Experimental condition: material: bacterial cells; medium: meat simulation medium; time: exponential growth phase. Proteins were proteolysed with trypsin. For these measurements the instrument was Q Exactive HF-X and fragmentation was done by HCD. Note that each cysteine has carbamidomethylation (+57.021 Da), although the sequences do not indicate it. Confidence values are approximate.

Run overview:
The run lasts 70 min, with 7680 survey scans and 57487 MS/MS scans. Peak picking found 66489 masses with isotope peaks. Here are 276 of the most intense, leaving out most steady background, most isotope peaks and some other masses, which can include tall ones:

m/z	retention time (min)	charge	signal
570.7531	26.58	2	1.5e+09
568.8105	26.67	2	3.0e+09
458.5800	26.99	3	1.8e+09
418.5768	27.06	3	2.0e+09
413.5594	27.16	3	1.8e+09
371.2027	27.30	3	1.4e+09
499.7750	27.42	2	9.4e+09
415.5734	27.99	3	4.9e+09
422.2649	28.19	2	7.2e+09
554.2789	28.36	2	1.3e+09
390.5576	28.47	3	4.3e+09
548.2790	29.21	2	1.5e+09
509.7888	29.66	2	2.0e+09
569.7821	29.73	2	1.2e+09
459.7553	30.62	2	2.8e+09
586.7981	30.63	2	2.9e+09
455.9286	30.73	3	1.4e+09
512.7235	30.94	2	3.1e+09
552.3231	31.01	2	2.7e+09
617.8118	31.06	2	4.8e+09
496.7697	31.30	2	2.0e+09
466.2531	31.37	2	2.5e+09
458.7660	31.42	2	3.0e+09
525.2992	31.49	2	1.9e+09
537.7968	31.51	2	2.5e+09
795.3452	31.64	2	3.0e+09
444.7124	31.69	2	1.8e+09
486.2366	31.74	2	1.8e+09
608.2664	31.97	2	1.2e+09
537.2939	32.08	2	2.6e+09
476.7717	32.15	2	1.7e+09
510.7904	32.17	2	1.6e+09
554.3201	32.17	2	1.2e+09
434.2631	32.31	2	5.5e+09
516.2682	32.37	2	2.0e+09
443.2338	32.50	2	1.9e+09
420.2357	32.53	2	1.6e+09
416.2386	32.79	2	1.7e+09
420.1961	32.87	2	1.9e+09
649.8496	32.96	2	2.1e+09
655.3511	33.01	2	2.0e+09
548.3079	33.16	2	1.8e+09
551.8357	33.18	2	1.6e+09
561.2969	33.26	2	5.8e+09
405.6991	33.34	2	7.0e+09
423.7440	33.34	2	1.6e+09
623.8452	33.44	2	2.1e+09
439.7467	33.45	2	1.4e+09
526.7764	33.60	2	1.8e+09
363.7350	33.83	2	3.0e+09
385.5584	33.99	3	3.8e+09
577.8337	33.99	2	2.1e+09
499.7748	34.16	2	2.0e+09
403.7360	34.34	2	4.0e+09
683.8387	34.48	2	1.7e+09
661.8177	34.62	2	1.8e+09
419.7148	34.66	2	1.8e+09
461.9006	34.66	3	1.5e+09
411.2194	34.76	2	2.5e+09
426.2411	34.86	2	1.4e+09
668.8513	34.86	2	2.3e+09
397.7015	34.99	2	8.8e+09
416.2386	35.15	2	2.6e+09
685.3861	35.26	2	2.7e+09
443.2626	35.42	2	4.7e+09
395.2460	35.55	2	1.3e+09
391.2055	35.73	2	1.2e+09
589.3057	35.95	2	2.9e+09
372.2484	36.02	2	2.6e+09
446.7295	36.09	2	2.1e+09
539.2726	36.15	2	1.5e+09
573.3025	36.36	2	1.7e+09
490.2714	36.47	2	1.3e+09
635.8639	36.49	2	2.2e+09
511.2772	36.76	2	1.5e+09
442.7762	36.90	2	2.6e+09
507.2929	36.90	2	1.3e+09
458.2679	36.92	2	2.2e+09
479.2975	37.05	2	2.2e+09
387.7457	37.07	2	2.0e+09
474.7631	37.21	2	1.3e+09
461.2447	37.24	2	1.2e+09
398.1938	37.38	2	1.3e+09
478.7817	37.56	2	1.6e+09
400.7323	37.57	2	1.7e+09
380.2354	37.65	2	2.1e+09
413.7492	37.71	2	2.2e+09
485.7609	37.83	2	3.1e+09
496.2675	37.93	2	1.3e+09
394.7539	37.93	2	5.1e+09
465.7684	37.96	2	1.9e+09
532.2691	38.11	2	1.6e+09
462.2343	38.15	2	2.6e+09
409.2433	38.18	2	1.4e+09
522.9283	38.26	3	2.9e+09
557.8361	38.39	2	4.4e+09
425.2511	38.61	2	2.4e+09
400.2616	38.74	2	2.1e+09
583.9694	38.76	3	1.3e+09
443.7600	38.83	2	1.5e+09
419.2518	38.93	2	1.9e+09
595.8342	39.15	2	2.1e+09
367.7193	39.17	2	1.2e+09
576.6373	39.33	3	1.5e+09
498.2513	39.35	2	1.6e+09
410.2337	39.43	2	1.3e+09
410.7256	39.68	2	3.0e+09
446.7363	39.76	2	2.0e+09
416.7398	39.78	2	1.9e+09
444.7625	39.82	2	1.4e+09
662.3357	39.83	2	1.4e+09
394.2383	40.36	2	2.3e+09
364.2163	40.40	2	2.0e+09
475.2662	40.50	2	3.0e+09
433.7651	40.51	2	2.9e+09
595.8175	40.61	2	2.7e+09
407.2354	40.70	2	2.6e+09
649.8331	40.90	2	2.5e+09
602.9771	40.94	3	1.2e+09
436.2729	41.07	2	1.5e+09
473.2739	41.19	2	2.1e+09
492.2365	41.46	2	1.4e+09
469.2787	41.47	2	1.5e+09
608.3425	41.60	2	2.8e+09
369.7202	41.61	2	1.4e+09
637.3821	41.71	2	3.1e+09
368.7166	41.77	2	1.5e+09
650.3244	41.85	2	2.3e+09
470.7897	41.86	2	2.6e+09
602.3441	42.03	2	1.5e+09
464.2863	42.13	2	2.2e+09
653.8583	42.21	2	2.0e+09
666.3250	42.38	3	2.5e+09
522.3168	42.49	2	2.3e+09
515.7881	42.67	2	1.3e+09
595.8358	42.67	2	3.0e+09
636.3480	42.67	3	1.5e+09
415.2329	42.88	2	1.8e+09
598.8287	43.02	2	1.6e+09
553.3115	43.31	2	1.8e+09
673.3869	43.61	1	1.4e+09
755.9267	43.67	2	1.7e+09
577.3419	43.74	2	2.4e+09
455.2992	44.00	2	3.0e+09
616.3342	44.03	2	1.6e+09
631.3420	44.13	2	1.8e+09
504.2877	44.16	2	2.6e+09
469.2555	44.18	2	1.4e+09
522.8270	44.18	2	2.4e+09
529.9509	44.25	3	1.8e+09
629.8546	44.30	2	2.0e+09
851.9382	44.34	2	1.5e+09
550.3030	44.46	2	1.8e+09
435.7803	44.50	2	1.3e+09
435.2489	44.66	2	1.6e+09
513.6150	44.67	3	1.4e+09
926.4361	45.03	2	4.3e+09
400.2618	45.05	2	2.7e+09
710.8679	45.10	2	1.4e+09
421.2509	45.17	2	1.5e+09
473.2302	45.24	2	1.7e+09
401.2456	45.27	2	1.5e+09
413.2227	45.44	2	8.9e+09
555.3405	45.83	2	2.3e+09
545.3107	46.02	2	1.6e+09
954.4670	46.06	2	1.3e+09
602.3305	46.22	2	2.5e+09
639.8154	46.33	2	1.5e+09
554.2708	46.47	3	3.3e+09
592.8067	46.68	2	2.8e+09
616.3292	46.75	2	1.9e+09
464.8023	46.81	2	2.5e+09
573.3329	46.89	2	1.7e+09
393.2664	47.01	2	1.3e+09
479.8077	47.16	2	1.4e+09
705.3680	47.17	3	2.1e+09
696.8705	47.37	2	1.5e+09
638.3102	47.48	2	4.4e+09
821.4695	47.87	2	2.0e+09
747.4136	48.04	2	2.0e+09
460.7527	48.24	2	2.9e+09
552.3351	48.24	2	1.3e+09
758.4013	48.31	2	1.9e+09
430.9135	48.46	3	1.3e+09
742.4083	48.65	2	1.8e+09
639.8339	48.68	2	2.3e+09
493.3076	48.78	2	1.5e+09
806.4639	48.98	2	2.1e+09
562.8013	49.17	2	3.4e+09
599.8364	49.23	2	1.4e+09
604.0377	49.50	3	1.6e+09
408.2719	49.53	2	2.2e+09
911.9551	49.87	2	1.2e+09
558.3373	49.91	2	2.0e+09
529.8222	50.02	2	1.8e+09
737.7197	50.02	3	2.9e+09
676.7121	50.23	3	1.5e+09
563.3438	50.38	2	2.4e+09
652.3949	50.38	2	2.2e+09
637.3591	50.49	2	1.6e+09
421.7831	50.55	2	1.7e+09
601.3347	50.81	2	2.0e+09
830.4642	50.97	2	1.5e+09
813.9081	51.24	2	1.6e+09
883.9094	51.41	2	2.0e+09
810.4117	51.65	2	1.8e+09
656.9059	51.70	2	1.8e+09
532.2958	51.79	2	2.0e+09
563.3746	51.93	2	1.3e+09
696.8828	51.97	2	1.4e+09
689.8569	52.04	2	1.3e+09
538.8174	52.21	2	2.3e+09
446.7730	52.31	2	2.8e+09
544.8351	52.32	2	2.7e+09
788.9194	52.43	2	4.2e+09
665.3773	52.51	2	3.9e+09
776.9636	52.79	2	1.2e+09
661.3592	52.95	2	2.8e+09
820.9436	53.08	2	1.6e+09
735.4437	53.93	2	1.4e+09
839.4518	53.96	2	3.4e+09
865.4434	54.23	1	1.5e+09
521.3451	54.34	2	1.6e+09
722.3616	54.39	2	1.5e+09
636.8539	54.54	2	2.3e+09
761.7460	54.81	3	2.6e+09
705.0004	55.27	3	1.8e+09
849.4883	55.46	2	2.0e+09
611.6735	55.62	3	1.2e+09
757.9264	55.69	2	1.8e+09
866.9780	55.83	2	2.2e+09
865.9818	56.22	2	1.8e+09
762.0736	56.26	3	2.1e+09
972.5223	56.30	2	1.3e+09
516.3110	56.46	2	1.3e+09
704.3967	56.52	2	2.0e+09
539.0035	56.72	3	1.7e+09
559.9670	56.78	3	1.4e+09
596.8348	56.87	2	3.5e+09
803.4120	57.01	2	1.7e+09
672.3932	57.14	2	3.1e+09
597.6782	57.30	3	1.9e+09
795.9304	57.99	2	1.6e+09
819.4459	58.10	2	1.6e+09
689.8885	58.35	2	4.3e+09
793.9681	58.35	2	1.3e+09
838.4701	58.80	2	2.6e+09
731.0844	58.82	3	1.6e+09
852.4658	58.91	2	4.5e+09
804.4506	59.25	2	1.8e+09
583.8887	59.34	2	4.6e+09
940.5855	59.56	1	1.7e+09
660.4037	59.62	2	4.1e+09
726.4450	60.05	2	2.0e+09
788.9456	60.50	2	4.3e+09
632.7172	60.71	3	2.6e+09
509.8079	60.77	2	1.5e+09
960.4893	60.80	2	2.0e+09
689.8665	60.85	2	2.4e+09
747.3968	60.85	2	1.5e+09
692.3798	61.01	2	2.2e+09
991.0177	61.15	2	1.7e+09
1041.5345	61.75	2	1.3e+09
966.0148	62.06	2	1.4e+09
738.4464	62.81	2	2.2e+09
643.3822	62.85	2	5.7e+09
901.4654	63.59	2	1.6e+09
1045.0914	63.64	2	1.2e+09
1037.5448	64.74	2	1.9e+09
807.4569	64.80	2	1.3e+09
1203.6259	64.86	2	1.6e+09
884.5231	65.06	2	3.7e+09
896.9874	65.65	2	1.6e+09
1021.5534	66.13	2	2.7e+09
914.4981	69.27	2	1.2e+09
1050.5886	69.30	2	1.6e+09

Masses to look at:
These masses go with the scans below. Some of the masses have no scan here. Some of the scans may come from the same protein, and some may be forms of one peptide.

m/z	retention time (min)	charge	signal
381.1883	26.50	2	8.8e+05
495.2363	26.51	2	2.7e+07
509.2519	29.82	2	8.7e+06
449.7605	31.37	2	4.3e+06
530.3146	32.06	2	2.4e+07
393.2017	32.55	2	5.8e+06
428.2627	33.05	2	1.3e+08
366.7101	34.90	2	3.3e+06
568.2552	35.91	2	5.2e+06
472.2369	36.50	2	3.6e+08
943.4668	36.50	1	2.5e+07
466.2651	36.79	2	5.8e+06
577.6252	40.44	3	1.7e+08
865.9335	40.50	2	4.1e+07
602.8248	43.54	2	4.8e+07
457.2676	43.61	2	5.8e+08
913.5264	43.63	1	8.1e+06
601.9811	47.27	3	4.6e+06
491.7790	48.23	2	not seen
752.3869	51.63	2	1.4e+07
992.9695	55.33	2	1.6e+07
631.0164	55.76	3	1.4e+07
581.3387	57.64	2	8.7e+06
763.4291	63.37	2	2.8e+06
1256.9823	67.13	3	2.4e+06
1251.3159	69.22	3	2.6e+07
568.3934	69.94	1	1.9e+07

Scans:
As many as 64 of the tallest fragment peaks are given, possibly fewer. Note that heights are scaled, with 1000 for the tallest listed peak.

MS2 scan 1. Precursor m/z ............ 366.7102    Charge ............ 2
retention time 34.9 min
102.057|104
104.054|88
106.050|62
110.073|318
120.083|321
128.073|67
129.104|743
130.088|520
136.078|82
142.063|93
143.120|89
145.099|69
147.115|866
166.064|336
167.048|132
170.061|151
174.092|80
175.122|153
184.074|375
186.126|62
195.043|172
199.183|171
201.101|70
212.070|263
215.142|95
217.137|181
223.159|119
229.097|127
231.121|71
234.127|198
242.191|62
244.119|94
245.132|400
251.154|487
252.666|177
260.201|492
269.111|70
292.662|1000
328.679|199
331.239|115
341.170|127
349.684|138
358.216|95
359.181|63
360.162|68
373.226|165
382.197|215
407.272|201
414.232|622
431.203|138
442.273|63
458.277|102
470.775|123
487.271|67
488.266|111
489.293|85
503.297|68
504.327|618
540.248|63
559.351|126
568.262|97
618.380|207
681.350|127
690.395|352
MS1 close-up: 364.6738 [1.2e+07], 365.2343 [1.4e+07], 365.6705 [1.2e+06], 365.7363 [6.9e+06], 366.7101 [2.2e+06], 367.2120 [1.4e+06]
Leading candidate: unassigned

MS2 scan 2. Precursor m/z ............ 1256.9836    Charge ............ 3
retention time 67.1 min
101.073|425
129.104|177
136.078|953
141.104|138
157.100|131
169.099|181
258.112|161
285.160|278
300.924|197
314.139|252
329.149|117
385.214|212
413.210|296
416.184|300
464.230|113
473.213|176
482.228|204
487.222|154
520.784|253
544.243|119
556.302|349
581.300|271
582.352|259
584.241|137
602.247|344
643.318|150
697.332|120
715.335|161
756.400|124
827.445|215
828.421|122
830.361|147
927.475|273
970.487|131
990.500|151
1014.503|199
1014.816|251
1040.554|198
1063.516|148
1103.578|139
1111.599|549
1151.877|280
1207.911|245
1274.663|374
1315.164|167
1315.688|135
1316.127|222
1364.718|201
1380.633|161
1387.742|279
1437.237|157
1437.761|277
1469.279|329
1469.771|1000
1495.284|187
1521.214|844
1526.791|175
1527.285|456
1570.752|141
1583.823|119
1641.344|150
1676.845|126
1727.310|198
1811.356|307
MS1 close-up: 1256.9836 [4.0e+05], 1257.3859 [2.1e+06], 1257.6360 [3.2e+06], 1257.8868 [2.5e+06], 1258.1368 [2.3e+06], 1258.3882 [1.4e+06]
Leading candidate: ASQEADIDPIVDAQLM(ox)YAIEN(deam)ESVVRPVDFFIR at M+1 (50%); or ASQEADIDPIVDAQ(deam)LM(ox)YAIENESVVRPVDFFIR at M+1 (10%)
From: Glycerol-3-phosphate dehydrogenase (glpD, A0A2X0PVG8), if the peptide is right
Ions assigned, assuming the first: 101.073 imm(Q); 136.078 imm(Y); 329.149 QEA internal; 416.184 b4; 487.222 b5; 582.352 y4; 584.241 b6-H2O; 602.247 b6; 715.335 b7; 830.361 b8; 1315.164 y22(2+); 1469.771 y25(2+); 1495.284 y26-CH4SO(2+); 1527.285 y26(2+); 1583.823 y27(2+); 1641.344 y28(2+); 1676.845 y29(2+)

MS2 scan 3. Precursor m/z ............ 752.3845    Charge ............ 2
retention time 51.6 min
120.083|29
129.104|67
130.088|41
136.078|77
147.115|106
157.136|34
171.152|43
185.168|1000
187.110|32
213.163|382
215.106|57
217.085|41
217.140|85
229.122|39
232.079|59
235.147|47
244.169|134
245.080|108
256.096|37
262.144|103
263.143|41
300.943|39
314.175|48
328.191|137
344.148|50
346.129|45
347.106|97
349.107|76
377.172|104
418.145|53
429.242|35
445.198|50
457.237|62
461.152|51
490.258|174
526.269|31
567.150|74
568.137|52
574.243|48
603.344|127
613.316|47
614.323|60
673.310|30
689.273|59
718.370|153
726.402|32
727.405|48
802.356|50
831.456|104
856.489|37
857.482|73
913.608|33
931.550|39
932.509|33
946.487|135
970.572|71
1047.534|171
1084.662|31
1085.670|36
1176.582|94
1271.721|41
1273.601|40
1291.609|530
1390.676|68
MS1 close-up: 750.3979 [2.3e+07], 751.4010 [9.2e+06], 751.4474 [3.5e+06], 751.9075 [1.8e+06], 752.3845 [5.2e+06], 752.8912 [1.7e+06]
Leading candidate: IVDETDIDILDDK (99%)
From: Class A sortase (CNY62_08550, A0A1D2LW14)
Ions assigned: 129.104 y1-H2O; 130.088 y1-NH3; 147.115 y1; 185.168 a2; 187.110 VD-CO internal; 213.163 b2; 215.106 VD internal; 217.085 TD internal; 229.122 DI internal; 245.080 DE internal; 262.144 y2; 328.191 b3; 344.148 VDE internal; 346.129 DET internal; 377.172 y3; 429.242 a4; 445.198 VDET internal; 457.237 b4; 490.258 y4; 603.344 y5; 673.310 b6; 718.370 y6; 831.456 y7; 946.487 y8; 1047.534 y9; 1176.582 y10; 1273.601 y11-H2O; 1291.609 y11; 1390.676 y12

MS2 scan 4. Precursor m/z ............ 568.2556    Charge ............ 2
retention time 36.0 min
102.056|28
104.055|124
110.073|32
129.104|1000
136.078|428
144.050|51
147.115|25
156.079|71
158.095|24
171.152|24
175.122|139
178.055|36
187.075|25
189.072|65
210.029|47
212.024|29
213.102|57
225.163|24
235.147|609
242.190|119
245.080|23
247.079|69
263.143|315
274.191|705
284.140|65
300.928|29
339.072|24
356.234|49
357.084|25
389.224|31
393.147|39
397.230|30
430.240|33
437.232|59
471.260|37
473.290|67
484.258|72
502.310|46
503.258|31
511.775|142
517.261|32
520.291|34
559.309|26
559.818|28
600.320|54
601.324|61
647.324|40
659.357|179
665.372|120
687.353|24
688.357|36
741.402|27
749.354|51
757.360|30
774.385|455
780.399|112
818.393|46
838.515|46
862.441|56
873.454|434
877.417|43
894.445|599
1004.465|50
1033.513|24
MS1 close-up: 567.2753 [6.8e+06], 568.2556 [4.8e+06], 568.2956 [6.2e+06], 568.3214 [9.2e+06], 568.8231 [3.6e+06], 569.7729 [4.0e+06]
Leading candidate: MGEGNYSLAGH (90%)
From: Class A sortase (CNY62_08550, A0A1D2LW14)
Ions assigned: 102.056 imm(E); 104.055 imm(M); 110.073 imm(H); 136.078 imm(Y); 156.079 y1; 189.072 b2; 213.102 y2; 284.140 y3; 397.230 y4; 484.258 y5; 647.324 y6; 818.393 y8; 1004.465 y10

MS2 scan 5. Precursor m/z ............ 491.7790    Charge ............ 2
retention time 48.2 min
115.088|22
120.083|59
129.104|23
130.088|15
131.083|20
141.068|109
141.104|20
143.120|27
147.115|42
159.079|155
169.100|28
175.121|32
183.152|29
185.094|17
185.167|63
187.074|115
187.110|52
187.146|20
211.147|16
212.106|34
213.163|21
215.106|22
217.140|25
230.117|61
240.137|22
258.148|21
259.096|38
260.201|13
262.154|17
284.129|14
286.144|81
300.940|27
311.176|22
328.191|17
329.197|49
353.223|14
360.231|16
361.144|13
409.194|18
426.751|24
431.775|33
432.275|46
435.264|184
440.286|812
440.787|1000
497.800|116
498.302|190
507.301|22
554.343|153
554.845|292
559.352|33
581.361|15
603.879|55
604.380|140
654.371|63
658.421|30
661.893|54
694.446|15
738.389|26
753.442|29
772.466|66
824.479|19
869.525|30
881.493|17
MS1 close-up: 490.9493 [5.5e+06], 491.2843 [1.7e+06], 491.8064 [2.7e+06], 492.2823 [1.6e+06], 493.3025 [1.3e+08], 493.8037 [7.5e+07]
Leading candidate: TGAVFFNVK (90%)
From: Glycerol-3-phosphate dehydrogenase (glpD, A0A2X0PVG8)
Ions assigned: 120.083 imm(F); 129.104 y1-H2O; 130.088 y1-NH3; 131.083 a2; 141.068 b2-H2O; 147.115 y1; 159.079 b2; 212.106 b3-H2O; 230.117 b3; 311.176 b4-H2O; 360.231 y3; 507.301 y4; 654.371 y5; 753.442 y6; 824.479 y7; 881.493 y8
Likely also present: LPNVAEVIK/2 at m/z 491.81, with 211.147 b2; 260.201 y2; 559.352 y5; 658.421 y6; 772.466 y7; 869.525 y8

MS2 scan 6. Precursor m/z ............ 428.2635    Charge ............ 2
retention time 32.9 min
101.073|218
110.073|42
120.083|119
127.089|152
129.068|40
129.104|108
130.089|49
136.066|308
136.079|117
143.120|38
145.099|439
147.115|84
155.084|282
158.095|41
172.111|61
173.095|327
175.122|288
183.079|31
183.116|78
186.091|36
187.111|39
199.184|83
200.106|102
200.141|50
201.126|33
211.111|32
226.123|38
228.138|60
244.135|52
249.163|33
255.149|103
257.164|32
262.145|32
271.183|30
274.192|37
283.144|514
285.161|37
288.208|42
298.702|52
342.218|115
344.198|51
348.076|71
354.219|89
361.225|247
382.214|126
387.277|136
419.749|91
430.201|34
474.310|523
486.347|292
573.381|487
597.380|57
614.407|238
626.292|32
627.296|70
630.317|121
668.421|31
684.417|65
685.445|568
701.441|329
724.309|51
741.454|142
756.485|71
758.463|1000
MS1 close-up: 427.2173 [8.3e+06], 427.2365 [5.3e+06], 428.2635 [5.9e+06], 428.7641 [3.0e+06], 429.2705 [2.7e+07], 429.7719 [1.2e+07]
Leading candidate: NLGPLVSR (95%)
From: Type IV secretion system protein VirB4 (KIJ07_07335, A0ABS7V4B7, Leuconostoc gelidum)
Ions assigned: 158.095 y1-NH3; 175.122 y1; 200.141 a2; 211.111 b2-NH3; 228.138 b2; 257.164 a3; 285.161 b3; 344.198 y3-NH3; 354.219 a4; 361.225 y3; 382.214 b4; 419.749 parent-NH3(2+); 474.310 y4

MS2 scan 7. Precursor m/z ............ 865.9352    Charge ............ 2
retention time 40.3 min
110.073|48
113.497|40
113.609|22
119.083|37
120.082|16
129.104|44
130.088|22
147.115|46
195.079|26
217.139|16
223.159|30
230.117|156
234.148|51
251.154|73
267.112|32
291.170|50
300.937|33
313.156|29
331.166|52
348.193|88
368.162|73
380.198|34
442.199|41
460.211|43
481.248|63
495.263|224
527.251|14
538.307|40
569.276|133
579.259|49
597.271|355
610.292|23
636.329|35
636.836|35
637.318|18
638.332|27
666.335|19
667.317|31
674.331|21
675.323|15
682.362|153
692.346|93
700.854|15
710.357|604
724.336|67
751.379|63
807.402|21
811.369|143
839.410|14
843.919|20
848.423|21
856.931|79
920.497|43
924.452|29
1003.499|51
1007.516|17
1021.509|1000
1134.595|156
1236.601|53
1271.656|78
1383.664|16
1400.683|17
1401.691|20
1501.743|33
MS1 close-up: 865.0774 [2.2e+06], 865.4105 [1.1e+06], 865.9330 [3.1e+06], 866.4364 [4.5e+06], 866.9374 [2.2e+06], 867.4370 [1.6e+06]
Leading candidate: TQTEHLPISGGDFGGSK (99%)
From: Glycerol-3-phosphate dehydrogenase (glpD, A0A2X0PVG8)
Ions assigned: 110.073 imm(H); 120.082 imm(F); 129.104 y1-H2O; 130.088 y1-NH3; 147.115 y1; 223.159 HL-CO internal; 230.117 b2; 234.148 y2; 251.154 HL internal; 267.112 EH internal; 291.170 y3; 313.156 b3-H2O; 331.166 b3; 348.193 y4; 368.162 TEH internal; 380.198 EHL internal; 442.199 b4-H2O; 460.211 b4; 481.248 TEHL internal; 495.263 y5; 527.251 PISGGD internal; 569.276 a5; 579.259 b5-H2O; 597.271 b5; 610.292 y6; 636.329 y13(2+); 636.836 y13(2+) M+1; 667.317 y7; 682.362 a6; 692.346 b6-H2O; 700.854 y14(2+); 710.357 b6; 724.336 y8; 751.379 y15(2+); 811.369 y9; 856.931 parent-H2O(2+); 920.497 b8; 924.452 y10; 1003.499 y11-H2O; 1021.509 y11; 1134.595 y12; 1236.601 b12; 1271.656 y13; 1383.664 b13; 1501.743 y15

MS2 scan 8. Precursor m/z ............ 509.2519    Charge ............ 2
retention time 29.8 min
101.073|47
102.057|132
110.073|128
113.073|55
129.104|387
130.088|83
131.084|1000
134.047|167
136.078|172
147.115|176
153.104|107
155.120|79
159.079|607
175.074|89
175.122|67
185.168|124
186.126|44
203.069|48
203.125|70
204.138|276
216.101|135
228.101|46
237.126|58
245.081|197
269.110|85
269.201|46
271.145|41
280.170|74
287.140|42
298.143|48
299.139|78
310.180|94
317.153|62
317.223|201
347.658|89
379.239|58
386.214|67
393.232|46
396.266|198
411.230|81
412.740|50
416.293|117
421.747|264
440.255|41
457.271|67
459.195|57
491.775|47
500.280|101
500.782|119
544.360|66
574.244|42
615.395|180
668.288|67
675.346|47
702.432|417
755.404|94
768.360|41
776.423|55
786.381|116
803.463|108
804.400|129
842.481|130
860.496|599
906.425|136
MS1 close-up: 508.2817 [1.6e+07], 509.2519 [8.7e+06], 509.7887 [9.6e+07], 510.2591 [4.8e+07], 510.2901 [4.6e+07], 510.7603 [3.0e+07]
Leading candidate: DSIKPVDED (90%)
From: Glycerol-3-phosphate dehydrogenase (glpD, A0A2X0PVG8)
Ions assigned: 134.047 y1; 175.074 a2; 203.069 b2; 245.081 y2-H2O; 298.143 b3-H2O; 574.244 y5; 755.404 b7

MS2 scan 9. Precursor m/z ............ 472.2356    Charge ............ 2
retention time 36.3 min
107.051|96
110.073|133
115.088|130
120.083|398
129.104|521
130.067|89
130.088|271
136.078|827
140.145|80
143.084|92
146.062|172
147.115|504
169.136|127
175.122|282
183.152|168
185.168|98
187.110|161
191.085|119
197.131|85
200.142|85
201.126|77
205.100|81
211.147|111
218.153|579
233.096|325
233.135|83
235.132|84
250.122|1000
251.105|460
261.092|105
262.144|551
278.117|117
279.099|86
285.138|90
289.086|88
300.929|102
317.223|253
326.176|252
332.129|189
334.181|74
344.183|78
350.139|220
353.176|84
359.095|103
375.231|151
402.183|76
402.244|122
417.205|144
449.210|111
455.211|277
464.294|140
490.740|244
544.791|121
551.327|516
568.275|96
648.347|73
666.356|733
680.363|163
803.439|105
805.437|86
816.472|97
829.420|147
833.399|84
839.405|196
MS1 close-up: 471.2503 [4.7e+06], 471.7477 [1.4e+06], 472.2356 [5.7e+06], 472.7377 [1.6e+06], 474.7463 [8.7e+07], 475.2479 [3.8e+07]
Leading candidate: NYDSFVAK (99%)
From: Glycerol-3-phosphate dehydrogenase (glpD, A0A2X0PVG8)
Ions assigned: 120.083 imm(F); 129.104 y1-H2O; 130.088 y1-NH3; 136.078 imm(Y); 147.115 y1; 200.142 y2-H2O; 201.126 y2-NH3; 218.153 y2; 250.122 a2; 251.105 YD-CO internal; 261.092 b2-NH3; 278.117 b2; 279.099 YD internal; 317.223 y3; 332.129 DSF-H2O internal; 334.181 SFV internal; 350.139 DSF internal; 449.210 DSFV internal; 464.294 y4; 551.327 y5; 648.347 y6-H2O; 666.356 y6; 829.420 y7

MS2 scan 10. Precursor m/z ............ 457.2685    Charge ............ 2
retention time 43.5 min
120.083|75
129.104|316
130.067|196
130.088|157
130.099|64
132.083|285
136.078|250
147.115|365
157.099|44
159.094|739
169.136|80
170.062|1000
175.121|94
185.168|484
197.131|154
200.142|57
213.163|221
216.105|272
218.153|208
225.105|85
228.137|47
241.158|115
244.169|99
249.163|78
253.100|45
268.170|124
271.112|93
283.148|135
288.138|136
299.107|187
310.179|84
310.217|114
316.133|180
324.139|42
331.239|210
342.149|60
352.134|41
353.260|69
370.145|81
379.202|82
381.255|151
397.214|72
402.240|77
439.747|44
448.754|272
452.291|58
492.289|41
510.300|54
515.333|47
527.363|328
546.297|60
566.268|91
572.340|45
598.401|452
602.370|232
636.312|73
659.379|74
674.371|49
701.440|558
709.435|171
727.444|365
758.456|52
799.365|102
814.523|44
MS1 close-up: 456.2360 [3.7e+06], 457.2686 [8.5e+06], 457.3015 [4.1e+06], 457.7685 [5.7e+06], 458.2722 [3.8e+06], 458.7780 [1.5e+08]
Leading candidate: WEAPVIAK (99%)
From: Glycerol-3-phosphate dehydrogenase (glpD, A0A2X0PVG8)
Ions assigned: 129.104 y1-H2O; 130.088 y1-NH3; 147.115 y1; 159.094 imm(W); 200.142 y2-H2O; 218.153 y2; 268.170 APV internal; 288.138 a2; 310.217 PVI internal; 316.133 b2; 331.239 y3; 381.255 APVI internal; 397.214 EAPV internal; 448.754 parent-NH3(2+); 527.363 y5; 598.401 y6; 709.435 y7-H2O; 727.444 y7

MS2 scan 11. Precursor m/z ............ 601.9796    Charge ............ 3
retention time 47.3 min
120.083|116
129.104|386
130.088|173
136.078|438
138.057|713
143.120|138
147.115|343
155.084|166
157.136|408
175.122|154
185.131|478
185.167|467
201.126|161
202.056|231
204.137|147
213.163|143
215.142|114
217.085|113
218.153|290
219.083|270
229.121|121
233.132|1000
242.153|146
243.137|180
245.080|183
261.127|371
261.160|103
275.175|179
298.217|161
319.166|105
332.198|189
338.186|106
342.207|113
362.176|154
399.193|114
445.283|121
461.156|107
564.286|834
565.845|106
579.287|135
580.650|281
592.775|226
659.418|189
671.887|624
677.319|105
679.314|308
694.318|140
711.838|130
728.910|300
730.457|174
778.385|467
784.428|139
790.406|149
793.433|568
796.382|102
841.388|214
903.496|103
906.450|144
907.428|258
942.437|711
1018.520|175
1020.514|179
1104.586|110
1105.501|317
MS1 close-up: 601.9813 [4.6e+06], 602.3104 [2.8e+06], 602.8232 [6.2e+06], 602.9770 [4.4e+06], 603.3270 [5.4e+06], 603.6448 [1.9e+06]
Relative to scan 3, this peptide measures about 300.16 Da heavier. Recurring here: scan 3's b2 and y1. Moved by the same mass: scan 3's y3 to 677.319 (y6 here), y4 to 790.406 (y7 here), y5 to 903.496 (y8 here), y6 to 1018.520 (y9 here).
Leading candidate: IVDETDIDILDDKGDK (90%)
From: Class A sortase (CNY62_08550, A0A1D2LW14)
Ions assigned: 129.104 y1-H2O; 130.088 y1-NH3; 147.115 y1; 185.167 a2; 213.163 b2; 319.166 y3; 677.319 y6; 790.406 y7; 796.382 y14(2+); 903.496 y8; 1018.520 y9
Likely also present: AM(ox)ENPDRPFTAIIGGAK/3 at m/z 601.98, with 218.153 y2; 219.083 b2; 275.175 y3; 332.198 y4; 445.283 y5; 730.457 y8

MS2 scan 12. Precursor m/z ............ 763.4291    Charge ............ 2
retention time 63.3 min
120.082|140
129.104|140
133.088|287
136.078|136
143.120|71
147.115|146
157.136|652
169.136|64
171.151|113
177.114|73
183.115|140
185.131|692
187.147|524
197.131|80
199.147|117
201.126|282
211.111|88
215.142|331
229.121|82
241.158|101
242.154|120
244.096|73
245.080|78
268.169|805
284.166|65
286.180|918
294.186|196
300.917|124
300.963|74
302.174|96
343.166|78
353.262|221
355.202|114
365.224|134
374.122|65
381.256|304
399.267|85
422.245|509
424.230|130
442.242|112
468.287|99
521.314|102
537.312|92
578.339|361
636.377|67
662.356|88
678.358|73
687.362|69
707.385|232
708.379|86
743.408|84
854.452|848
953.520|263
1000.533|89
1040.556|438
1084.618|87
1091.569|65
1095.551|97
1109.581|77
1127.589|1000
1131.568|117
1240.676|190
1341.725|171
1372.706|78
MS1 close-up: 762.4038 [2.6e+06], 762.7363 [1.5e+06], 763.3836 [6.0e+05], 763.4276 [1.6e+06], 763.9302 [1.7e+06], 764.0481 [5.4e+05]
Leading candidate: ALTLSSVFEGVGAFK (99%)
From: Dihydroxy-acid dehydratase (ilvD, A0A1D2L842)
Ions assigned: 120.082 imm(F); 129.104 y1-H2O; 147.115 y1; 157.136 a2; 183.115 LS-H2O internal; 185.131 b2; 187.147 LT-CO internal; 197.131 LT-H2O internal; 201.126 LS internal; 215.142 LT internal; 268.169 b3-H2O; 284.166 TLS-H2O internal; 286.180 b3; 294.186 y2; 302.174 TLS internal; 343.166 EGVG internal; 365.224 y3; 381.256 b4-H2O; 399.267 b4; 422.245 y4; 468.287 b5-H2O; 521.314 y5; 578.339 y6; 662.356 y13-H2O(2+); 707.385 y7; 854.452 y8; 953.520 y9; 1040.556 y10; 1109.581 y11-H2O; 1127.589 y11; 1240.676 y12; 1341.725 y13

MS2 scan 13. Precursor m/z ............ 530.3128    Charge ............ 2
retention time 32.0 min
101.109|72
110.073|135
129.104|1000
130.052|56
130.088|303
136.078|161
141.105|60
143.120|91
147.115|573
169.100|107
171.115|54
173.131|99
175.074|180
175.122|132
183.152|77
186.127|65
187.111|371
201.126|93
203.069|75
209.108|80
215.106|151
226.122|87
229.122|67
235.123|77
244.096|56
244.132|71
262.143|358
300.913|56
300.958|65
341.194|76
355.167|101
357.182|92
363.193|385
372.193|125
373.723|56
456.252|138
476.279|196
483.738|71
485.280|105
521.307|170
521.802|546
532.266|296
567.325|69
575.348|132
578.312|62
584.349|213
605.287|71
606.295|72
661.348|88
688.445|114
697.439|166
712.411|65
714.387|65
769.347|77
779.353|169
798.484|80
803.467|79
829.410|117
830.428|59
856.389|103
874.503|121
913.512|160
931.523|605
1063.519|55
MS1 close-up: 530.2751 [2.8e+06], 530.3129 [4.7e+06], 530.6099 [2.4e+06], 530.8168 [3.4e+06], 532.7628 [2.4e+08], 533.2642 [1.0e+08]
Leading candidate: KGADIVITDK (99%)
From: Class A sortase (CNY62_08550, A0A1D2LW14)
Ions assigned: 101.109 a1; 129.104 y1-H2O; 130.088 y1-NH3; 147.115 y1; 169.100 b2-NH3; 186.127 b2; 201.126 DI-CO internal; 229.122 DI internal; 244.096 GAD internal; 244.132 y2-H2O; 262.143 y2; 355.167 b4-NH3; 357.182 GADI internal; 363.193 y3; 372.193 b4; 476.279 y4; 485.280 b5; 521.307 parent-H2O(2+); 521.802 parent-NH3(2+); 567.325 b6-NH3; 575.348 y5; 584.349 b6; 697.439 b7; 798.484 b8; 803.467 y7; 874.503 y8; 913.512 b9; 931.523 y9

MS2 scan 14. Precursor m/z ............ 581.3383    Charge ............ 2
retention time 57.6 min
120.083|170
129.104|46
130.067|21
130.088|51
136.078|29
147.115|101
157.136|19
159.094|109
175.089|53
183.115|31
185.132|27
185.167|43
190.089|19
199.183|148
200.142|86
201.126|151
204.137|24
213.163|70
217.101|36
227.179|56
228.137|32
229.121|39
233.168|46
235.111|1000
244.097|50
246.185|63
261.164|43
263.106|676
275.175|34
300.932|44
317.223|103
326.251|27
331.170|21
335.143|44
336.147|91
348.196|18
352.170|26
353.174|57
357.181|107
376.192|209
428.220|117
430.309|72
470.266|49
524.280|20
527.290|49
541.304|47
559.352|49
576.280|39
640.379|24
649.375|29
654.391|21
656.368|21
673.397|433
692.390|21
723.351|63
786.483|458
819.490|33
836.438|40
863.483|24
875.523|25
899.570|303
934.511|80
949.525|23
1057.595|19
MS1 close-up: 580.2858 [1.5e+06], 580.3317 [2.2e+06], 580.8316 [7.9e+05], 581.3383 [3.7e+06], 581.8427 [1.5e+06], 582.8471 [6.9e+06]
Leading candidate: DFLINELAVK (99%)
From: Isocitrate dehydrogenase [NADP] (icd, A0A1D2KYG9)
Ions assigned: 120.083 imm(F); 129.104 y1-H2O; 130.088 y1-NH3; 147.115 y1; 157.136 LA-CO internal; 185.132 LA internal; 199.183 LI-CO internal; 200.142 IN-CO internal; 227.179 LI internal; 228.137 IN internal; 233.168 FL-CO internal; 235.111 a2; 244.097 NE internal; 246.185 y2; 261.164 FL internal; 263.106 b2; 317.223 y3; 348.196 a3; 357.181 INE internal; 376.192 b3; 428.220 NELA internal; 430.309 y4; 470.266 LINE internal; 559.352 y5; 656.368 y6-NH3; 673.397 y6; 786.483 y7; 899.570 y8

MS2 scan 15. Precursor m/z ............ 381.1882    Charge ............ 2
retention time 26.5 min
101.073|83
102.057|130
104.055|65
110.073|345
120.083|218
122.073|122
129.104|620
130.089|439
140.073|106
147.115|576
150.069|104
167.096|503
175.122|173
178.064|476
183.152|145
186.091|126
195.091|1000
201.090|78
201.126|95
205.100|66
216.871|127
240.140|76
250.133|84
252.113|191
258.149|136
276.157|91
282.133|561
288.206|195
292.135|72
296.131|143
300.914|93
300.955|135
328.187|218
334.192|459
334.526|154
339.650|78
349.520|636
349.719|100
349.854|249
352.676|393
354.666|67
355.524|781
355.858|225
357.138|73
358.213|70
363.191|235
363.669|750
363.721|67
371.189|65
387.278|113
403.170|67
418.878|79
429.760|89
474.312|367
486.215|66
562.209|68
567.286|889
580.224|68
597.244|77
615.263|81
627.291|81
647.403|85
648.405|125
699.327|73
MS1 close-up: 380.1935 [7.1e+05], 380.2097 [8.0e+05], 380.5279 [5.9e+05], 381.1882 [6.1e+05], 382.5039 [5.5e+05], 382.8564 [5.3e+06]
Leading candidate: GHGFSEK (99%)
From: Glycerol-3-phosphate dehydrogenase (glpD, A0A2X0PVG8)
Ions assigned: 102.057 imm(E); 110.073 imm(H); 120.083 imm(F); 129.104 y1-H2O; 130.089 y1-NH3; 147.115 y1; 167.096 a2; 195.091 b2; 252.113 b3; 258.149 y2-H2O; 276.157 y2; 292.135 GFS internal; 352.676 y6(2+); 363.191 y3; 486.215 b5; 567.286 y5; 597.244 b6-H2O; 615.263 b6

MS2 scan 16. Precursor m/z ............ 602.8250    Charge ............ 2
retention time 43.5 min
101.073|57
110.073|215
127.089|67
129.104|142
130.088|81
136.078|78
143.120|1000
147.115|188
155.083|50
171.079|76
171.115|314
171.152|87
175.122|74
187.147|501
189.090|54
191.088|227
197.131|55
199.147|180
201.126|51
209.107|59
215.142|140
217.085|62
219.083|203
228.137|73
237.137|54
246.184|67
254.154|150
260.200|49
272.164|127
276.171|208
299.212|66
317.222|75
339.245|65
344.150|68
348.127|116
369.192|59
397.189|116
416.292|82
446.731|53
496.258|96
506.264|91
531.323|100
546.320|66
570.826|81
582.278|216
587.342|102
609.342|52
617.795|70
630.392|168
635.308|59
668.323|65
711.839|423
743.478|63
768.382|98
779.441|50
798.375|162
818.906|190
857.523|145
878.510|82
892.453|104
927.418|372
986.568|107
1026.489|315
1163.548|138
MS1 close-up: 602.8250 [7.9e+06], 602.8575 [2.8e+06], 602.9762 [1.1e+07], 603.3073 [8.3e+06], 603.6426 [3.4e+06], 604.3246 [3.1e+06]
Leading candidate: M(ox)AENIVDVAVK (99%)
From: Glycerol-3-phosphate dehydrogenase (glpD, A0A2X0PVG8)
Ions assigned: 129.104 y1-H2O; 130.088 y1-NH3; 147.115 y1; 155.083 b2-CH4SO; 191.088 a2; 219.083 b2; 246.184 y2; 299.212 y3-H2O; 317.222 y3; 348.127 b3; 416.292 y4; 531.323 y5; 570.826 parent-CH4SO(2+); 630.392 y6; 743.478 y7; 857.523 y8; 986.568 y9
Likely also present: GITISTAHVEYETETR/3 at m/z 602.98, with 171.115 b2; 175.122 y1; 272.164 b3; 276.171 y2; 506.264 y4; 635.308 y5; 798.375 y6; 927.418 y7; 1026.489 y8; 1163.548 y9

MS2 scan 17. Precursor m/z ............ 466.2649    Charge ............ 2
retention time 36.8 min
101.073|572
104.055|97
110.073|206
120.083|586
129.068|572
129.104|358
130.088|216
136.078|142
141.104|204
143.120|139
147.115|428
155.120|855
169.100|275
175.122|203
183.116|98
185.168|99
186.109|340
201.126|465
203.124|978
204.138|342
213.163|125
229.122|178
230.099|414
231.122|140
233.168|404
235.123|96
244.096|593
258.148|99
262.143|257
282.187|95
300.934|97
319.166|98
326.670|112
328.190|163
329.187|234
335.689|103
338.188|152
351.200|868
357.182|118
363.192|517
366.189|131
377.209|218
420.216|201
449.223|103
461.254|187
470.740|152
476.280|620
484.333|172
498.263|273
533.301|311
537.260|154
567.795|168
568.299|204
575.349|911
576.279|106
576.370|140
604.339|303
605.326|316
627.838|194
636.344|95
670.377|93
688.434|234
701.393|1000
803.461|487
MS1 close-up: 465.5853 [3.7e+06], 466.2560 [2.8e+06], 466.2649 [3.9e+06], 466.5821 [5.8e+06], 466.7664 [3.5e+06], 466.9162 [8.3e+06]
Relative to scan 13, the neutral mass is about 128.10 Da lighter. The peaks in common include scan 13's y1, y2, y3, y4, y5 and y7. Moved by the same mass: scan 13's b4 to 244.096 (b3 here), b5 to 357.182 (b4 here).
Leading candidate: GADIVITDK (99%)
From: Class A sortase (CNY62_08550, A0A1D2LW14)
Ions assigned: 101.073 a2; 129.068 b2; 129.104 y1-H2O; 130.088 y1-NH3; 147.115 y1; 244.096 b3; 262.143 y2; 328.190 DIV internal; 329.187 a4; 357.182 b4; 363.192 y3; 476.280 y4; 575.349 y5; 688.434 y6; 803.461 y7
Likely also present: VMPALTDGK/2 at m/z 466.26, with 204.138 y2; 319.166 y3; 420.216 y4; 533.301 y5; 604.339 y6; 701.393 y7

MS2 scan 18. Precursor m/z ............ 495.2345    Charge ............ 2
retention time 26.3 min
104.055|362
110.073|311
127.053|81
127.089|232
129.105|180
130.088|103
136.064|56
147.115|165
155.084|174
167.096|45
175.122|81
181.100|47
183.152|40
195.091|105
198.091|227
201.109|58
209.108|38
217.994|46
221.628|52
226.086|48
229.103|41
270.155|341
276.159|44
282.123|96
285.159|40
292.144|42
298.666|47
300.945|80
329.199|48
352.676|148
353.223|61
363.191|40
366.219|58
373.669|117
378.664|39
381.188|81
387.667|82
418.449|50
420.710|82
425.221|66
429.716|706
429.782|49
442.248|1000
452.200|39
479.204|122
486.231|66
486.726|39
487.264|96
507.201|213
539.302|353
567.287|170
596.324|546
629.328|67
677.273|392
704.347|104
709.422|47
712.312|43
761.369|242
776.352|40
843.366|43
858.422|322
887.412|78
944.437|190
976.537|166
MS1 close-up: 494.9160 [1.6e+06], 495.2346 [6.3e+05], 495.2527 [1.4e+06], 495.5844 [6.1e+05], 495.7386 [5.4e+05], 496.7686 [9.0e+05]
Relative to scan 15, this peptide measures about 228.09 Da heavier. The two peak together, so the shorter may have broken off the longer in the ion source. Recurring here: scan 15's y1, y2, y3, y5 and y6(2+). Shifted by that mass: scan 15's b6 to 843.366 (b8 here).
Leading candidate: MPGHGFSEK (99%)
From: Glycerol-3-phosphate dehydrogenase (glpD, A0A2X0PVG8)
Ions assigned: 104.055 imm(M); 110.073 imm(H); 129.105 y1-H2O; 130.088 y1-NH3; 147.115 y1; 201.109 a2; 229.103 b2; 276.159 y2; 292.144 PGH internal; 352.676 y6(2+); 363.191 y3; 381.188 y7(2+); 420.710 y8-H2O(2+); 429.716 y8(2+); 486.231 parent-H2O(2+); 486.726 parent-NH3(2+); 567.287 y5; 704.347 y6; 761.369 y7; 843.366 b8; 858.422 y8

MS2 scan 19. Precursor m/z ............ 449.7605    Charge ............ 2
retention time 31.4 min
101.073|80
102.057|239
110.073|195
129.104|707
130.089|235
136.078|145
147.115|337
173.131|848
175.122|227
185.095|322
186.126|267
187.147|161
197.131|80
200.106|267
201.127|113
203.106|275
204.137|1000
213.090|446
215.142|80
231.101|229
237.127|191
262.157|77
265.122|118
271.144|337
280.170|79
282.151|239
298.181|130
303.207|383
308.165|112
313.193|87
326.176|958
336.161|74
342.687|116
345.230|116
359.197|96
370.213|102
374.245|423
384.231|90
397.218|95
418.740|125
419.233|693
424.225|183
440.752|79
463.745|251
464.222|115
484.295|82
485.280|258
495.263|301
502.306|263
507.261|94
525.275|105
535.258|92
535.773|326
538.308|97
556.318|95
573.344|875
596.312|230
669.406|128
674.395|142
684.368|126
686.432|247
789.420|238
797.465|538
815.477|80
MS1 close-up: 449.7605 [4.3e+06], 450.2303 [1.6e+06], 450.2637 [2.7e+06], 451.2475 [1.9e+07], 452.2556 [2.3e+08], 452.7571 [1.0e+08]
Leading candidate: TIFGIGYK (45%); or TIFNYLK (40%)
From: BMP family protein (RAK27_09345, A0AAW9JQV6, Carnobacterium maltaromaticum), if the peptide is right
Ions assigned, assuming the first: 129.104 y1-H2O; 130.089 y1-NH3; 136.078 imm(Y); 147.115 y1; 187.147 a2; 197.131 b2-H2O; 215.142 b2; 342.687 y6(2+); 419.233 b4; 440.752 parent-H2O(2+); 684.368 y6; 797.465 y7

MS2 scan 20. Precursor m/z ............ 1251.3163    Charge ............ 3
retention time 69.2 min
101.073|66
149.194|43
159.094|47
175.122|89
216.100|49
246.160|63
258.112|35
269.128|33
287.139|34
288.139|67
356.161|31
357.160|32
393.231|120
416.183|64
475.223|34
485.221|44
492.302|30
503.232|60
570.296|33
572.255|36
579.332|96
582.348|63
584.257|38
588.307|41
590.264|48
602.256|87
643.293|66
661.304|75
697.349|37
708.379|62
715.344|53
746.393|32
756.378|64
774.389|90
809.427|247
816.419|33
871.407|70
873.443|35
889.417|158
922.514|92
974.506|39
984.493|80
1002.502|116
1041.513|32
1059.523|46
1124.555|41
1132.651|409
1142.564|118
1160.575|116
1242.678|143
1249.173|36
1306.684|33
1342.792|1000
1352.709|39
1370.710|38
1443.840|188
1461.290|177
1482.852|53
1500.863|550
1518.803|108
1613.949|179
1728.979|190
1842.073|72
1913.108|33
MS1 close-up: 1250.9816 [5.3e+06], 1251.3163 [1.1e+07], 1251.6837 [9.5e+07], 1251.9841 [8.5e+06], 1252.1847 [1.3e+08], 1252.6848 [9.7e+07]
Leading candidate: ASQEADIDPIVDAQLMYAIENESVVRPVDFFIR at M+1 (90%)
From: Glycerol-3-phosphate dehydrogenase (glpD, A0A2X0PVG8)
Ions assigned: 101.073 imm(Q); 175.122 y1; 269.128 b3-H2O; 287.139 b3; 416.183 b4; 582.348 y4; 602.256 b6; 715.344 b7; 1249.173 y21(2+); 1306.684 y22(2+); 1461.290 y25(2+); 1518.803 y26(2+)

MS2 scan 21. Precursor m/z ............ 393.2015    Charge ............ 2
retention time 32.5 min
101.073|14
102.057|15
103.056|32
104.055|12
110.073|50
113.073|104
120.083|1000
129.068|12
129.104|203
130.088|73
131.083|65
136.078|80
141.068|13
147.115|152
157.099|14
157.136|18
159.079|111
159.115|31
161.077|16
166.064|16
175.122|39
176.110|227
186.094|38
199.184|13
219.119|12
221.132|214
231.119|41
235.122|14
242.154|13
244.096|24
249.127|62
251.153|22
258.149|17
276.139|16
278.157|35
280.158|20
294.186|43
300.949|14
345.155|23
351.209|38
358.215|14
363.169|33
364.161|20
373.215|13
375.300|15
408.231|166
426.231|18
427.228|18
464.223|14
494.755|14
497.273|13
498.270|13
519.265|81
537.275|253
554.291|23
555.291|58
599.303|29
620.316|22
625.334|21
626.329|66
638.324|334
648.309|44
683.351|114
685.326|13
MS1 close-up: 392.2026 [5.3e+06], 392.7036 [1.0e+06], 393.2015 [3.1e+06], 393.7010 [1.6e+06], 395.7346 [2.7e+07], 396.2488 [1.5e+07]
Leading candidate: FTEGGFK (99%)
From: Isocitrate dehydrogenase [NADP] (icd, A0A1D2KYG9)
Ions assigned: 102.057 imm(E); 120.083 imm(F); 129.104 y1-H2O; 130.088 y1-NH3; 147.115 y1; 221.132 a2; 231.119 b2-H2O; 244.096 EGG internal; 249.127 b2; 294.186 y2; 351.209 y3; 408.231 y4; 519.265 y5-H2O; 537.275 y5; 620.316 y6-H2O; 638.324 y6

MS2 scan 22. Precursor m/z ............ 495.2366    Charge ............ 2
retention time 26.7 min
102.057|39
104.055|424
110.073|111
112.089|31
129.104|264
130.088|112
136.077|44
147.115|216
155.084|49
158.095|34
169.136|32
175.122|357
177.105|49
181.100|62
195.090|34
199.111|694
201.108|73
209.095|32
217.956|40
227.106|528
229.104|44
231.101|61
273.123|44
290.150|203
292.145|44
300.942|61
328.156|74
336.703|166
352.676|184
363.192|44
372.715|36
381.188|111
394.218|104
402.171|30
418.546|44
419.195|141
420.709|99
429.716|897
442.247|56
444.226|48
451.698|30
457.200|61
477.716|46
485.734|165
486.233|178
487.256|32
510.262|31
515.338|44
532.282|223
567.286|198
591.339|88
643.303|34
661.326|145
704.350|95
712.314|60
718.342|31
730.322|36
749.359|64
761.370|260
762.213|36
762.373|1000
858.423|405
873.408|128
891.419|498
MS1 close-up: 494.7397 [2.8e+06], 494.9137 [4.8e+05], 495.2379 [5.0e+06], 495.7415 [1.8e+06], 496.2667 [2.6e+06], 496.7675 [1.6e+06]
The same precursor as scan 18 and at about the same time. The peaks in common include that scan's y3, y5, y6, y6(2+), y7, y7(2+), y8 and y8(2+).
Leading candidate: MPGHGFSEK (99%)
From: Glycerol-3-phosphate dehydrogenase (glpD, A0A2X0PVG8)
Ions assigned: 102.057 imm(E); 104.055 imm(M); 110.073 imm(H); 129.104 y1-H2O; 130.088 y1-NH3; 147.115 y1; 201.108 a2; 229.104 b2; 292.145 PGH internal; 352.676 y6(2+); 363.192 y3; 381.188 y7(2+); 420.709 y8-H2O(2+); 429.716 y8(2+); 486.233 parent-H2O(2+); 510.262 y4; 567.286 y5; 704.350 y6; 761.370 y7; 858.423 y8

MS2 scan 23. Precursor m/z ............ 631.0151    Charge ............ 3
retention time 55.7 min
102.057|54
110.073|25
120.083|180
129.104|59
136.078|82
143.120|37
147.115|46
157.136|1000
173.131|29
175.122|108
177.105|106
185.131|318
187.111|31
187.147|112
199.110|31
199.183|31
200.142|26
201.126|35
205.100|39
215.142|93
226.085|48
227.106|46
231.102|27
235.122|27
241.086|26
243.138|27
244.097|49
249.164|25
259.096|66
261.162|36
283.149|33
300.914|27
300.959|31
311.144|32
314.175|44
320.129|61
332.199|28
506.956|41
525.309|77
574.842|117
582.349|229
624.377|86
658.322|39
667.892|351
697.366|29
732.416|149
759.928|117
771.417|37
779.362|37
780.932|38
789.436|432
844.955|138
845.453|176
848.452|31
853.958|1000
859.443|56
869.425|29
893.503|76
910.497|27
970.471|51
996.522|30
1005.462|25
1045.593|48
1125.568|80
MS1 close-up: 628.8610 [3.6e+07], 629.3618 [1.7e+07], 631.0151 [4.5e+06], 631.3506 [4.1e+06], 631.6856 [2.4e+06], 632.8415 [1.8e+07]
Leading candidate: AIENESVVRPVDFFIR (99%)
From: Glycerol-3-phosphate dehydrogenase (glpD, A0A2X0PVG8)
Ions assigned: 102.057 imm(E); 120.083 imm(F); 157.136 a2; 175.122 y1; 185.131 b2; 187.111 SV internal; 215.142 IE-CO internal; 226.085 EN-H2O internal; 243.138 IE internal; 244.097 EN internal; 261.162 FI internal; 314.175 b3; 525.309 y8(2+); 574.842 y9(2+); 582.349 y4; 624.377 y10(2+); 667.892 y11(2+); 732.416 y12(2+); 789.436 y13(2+); 844.955 y14-H2O(2+); 845.453 y14-NH3(2+); 853.958 y14(2+); 893.503 y7; 910.497 y15(2+)

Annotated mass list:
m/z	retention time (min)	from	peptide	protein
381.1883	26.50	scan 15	GHGFSEK	glpD
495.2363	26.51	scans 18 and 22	MPGHGFSEK	glpD
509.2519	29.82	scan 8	DSIKPVDED	glpD
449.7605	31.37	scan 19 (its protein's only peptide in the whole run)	TIFGIGYK (only a guess)	BMP family protein (A0AAW9JQV6), if the peptide is right (rests on one peptide)
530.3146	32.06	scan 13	KGADIVITDK	Class A sortase (A0A1D2LW14)
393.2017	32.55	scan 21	FTEGGFK	icd
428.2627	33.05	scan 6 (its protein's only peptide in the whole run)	NLGPLVSR	Type IV secretion system protein VirB4 (A0ABS7V4B7) (rests on one peptide)
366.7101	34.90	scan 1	unlabelled	-
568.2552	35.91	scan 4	MGEGNYSLAGH	Class A sortase (A0A1D2LW14)
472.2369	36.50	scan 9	NYDSFVAK	glpD
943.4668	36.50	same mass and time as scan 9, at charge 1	NYDSFVAK	glpD
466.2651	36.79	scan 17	GADIVITDK	Class A sortase (A0A1D2LW14)
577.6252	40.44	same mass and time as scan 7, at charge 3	TQTEHLPISGGDFGGSK	glpD
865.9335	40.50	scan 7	TQTEHLPISGGDFGGSK	glpD
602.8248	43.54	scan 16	M(ox)AENIVDVAVK	glpD
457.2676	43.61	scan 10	WEAPVIAK	glpD
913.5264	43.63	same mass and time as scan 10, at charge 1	WEAPVIAK	glpD
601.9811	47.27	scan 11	IVDETDIDILDDKGDK	Class A sortase (A0A1D2LW14)
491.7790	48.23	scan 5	TGAVFFNVK	glpD
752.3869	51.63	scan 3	IVDETDIDILDDK	Class A sortase (A0A1D2LW14)
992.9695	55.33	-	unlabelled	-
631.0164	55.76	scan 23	AIENESVVRPVDFFIR	glpD
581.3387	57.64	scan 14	DFLINELAVK	icd
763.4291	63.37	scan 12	ALTLSSVFEGVGAFK	ilvD
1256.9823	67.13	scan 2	ASQEADIDPIVDAQLM(ox)YAIEN(deam)ESVVRPVDFFIR at M+1 (only a guess)	glpD, if the peptide is right
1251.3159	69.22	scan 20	ASQEADIDPIVDAQLMYAIENESVVRPVDFFIR at M+1	glpD
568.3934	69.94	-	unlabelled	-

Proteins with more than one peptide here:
- Scans 3, 4, 11, 13 and 17: 5 peptides of Class A sortase (CNY62_08550, A0A1D2LW14). These scans cover residues 126-136, 153-162 and 175-190 of its 220 residues.
- Scans 5, 7, 8, 9, 10, 15, 16, 18, 20, 22 and 23: 10 peptides of Glycerol-3-phosphate dehydrogenase (glpD, A0A2X0PVG8). These scans cover residues 383-393, 395-428, 463-495, 497-505, 510-517 and 542-550 of its 550 residues. Scan 2 may belong here too.
- Scans 14 and 21: 2 peptides of Isocitrate dehydrogenase [NADP] (icd, A0A1D2KYG9). These scans cover residues 167-176 and 226-232 of its 422 residues.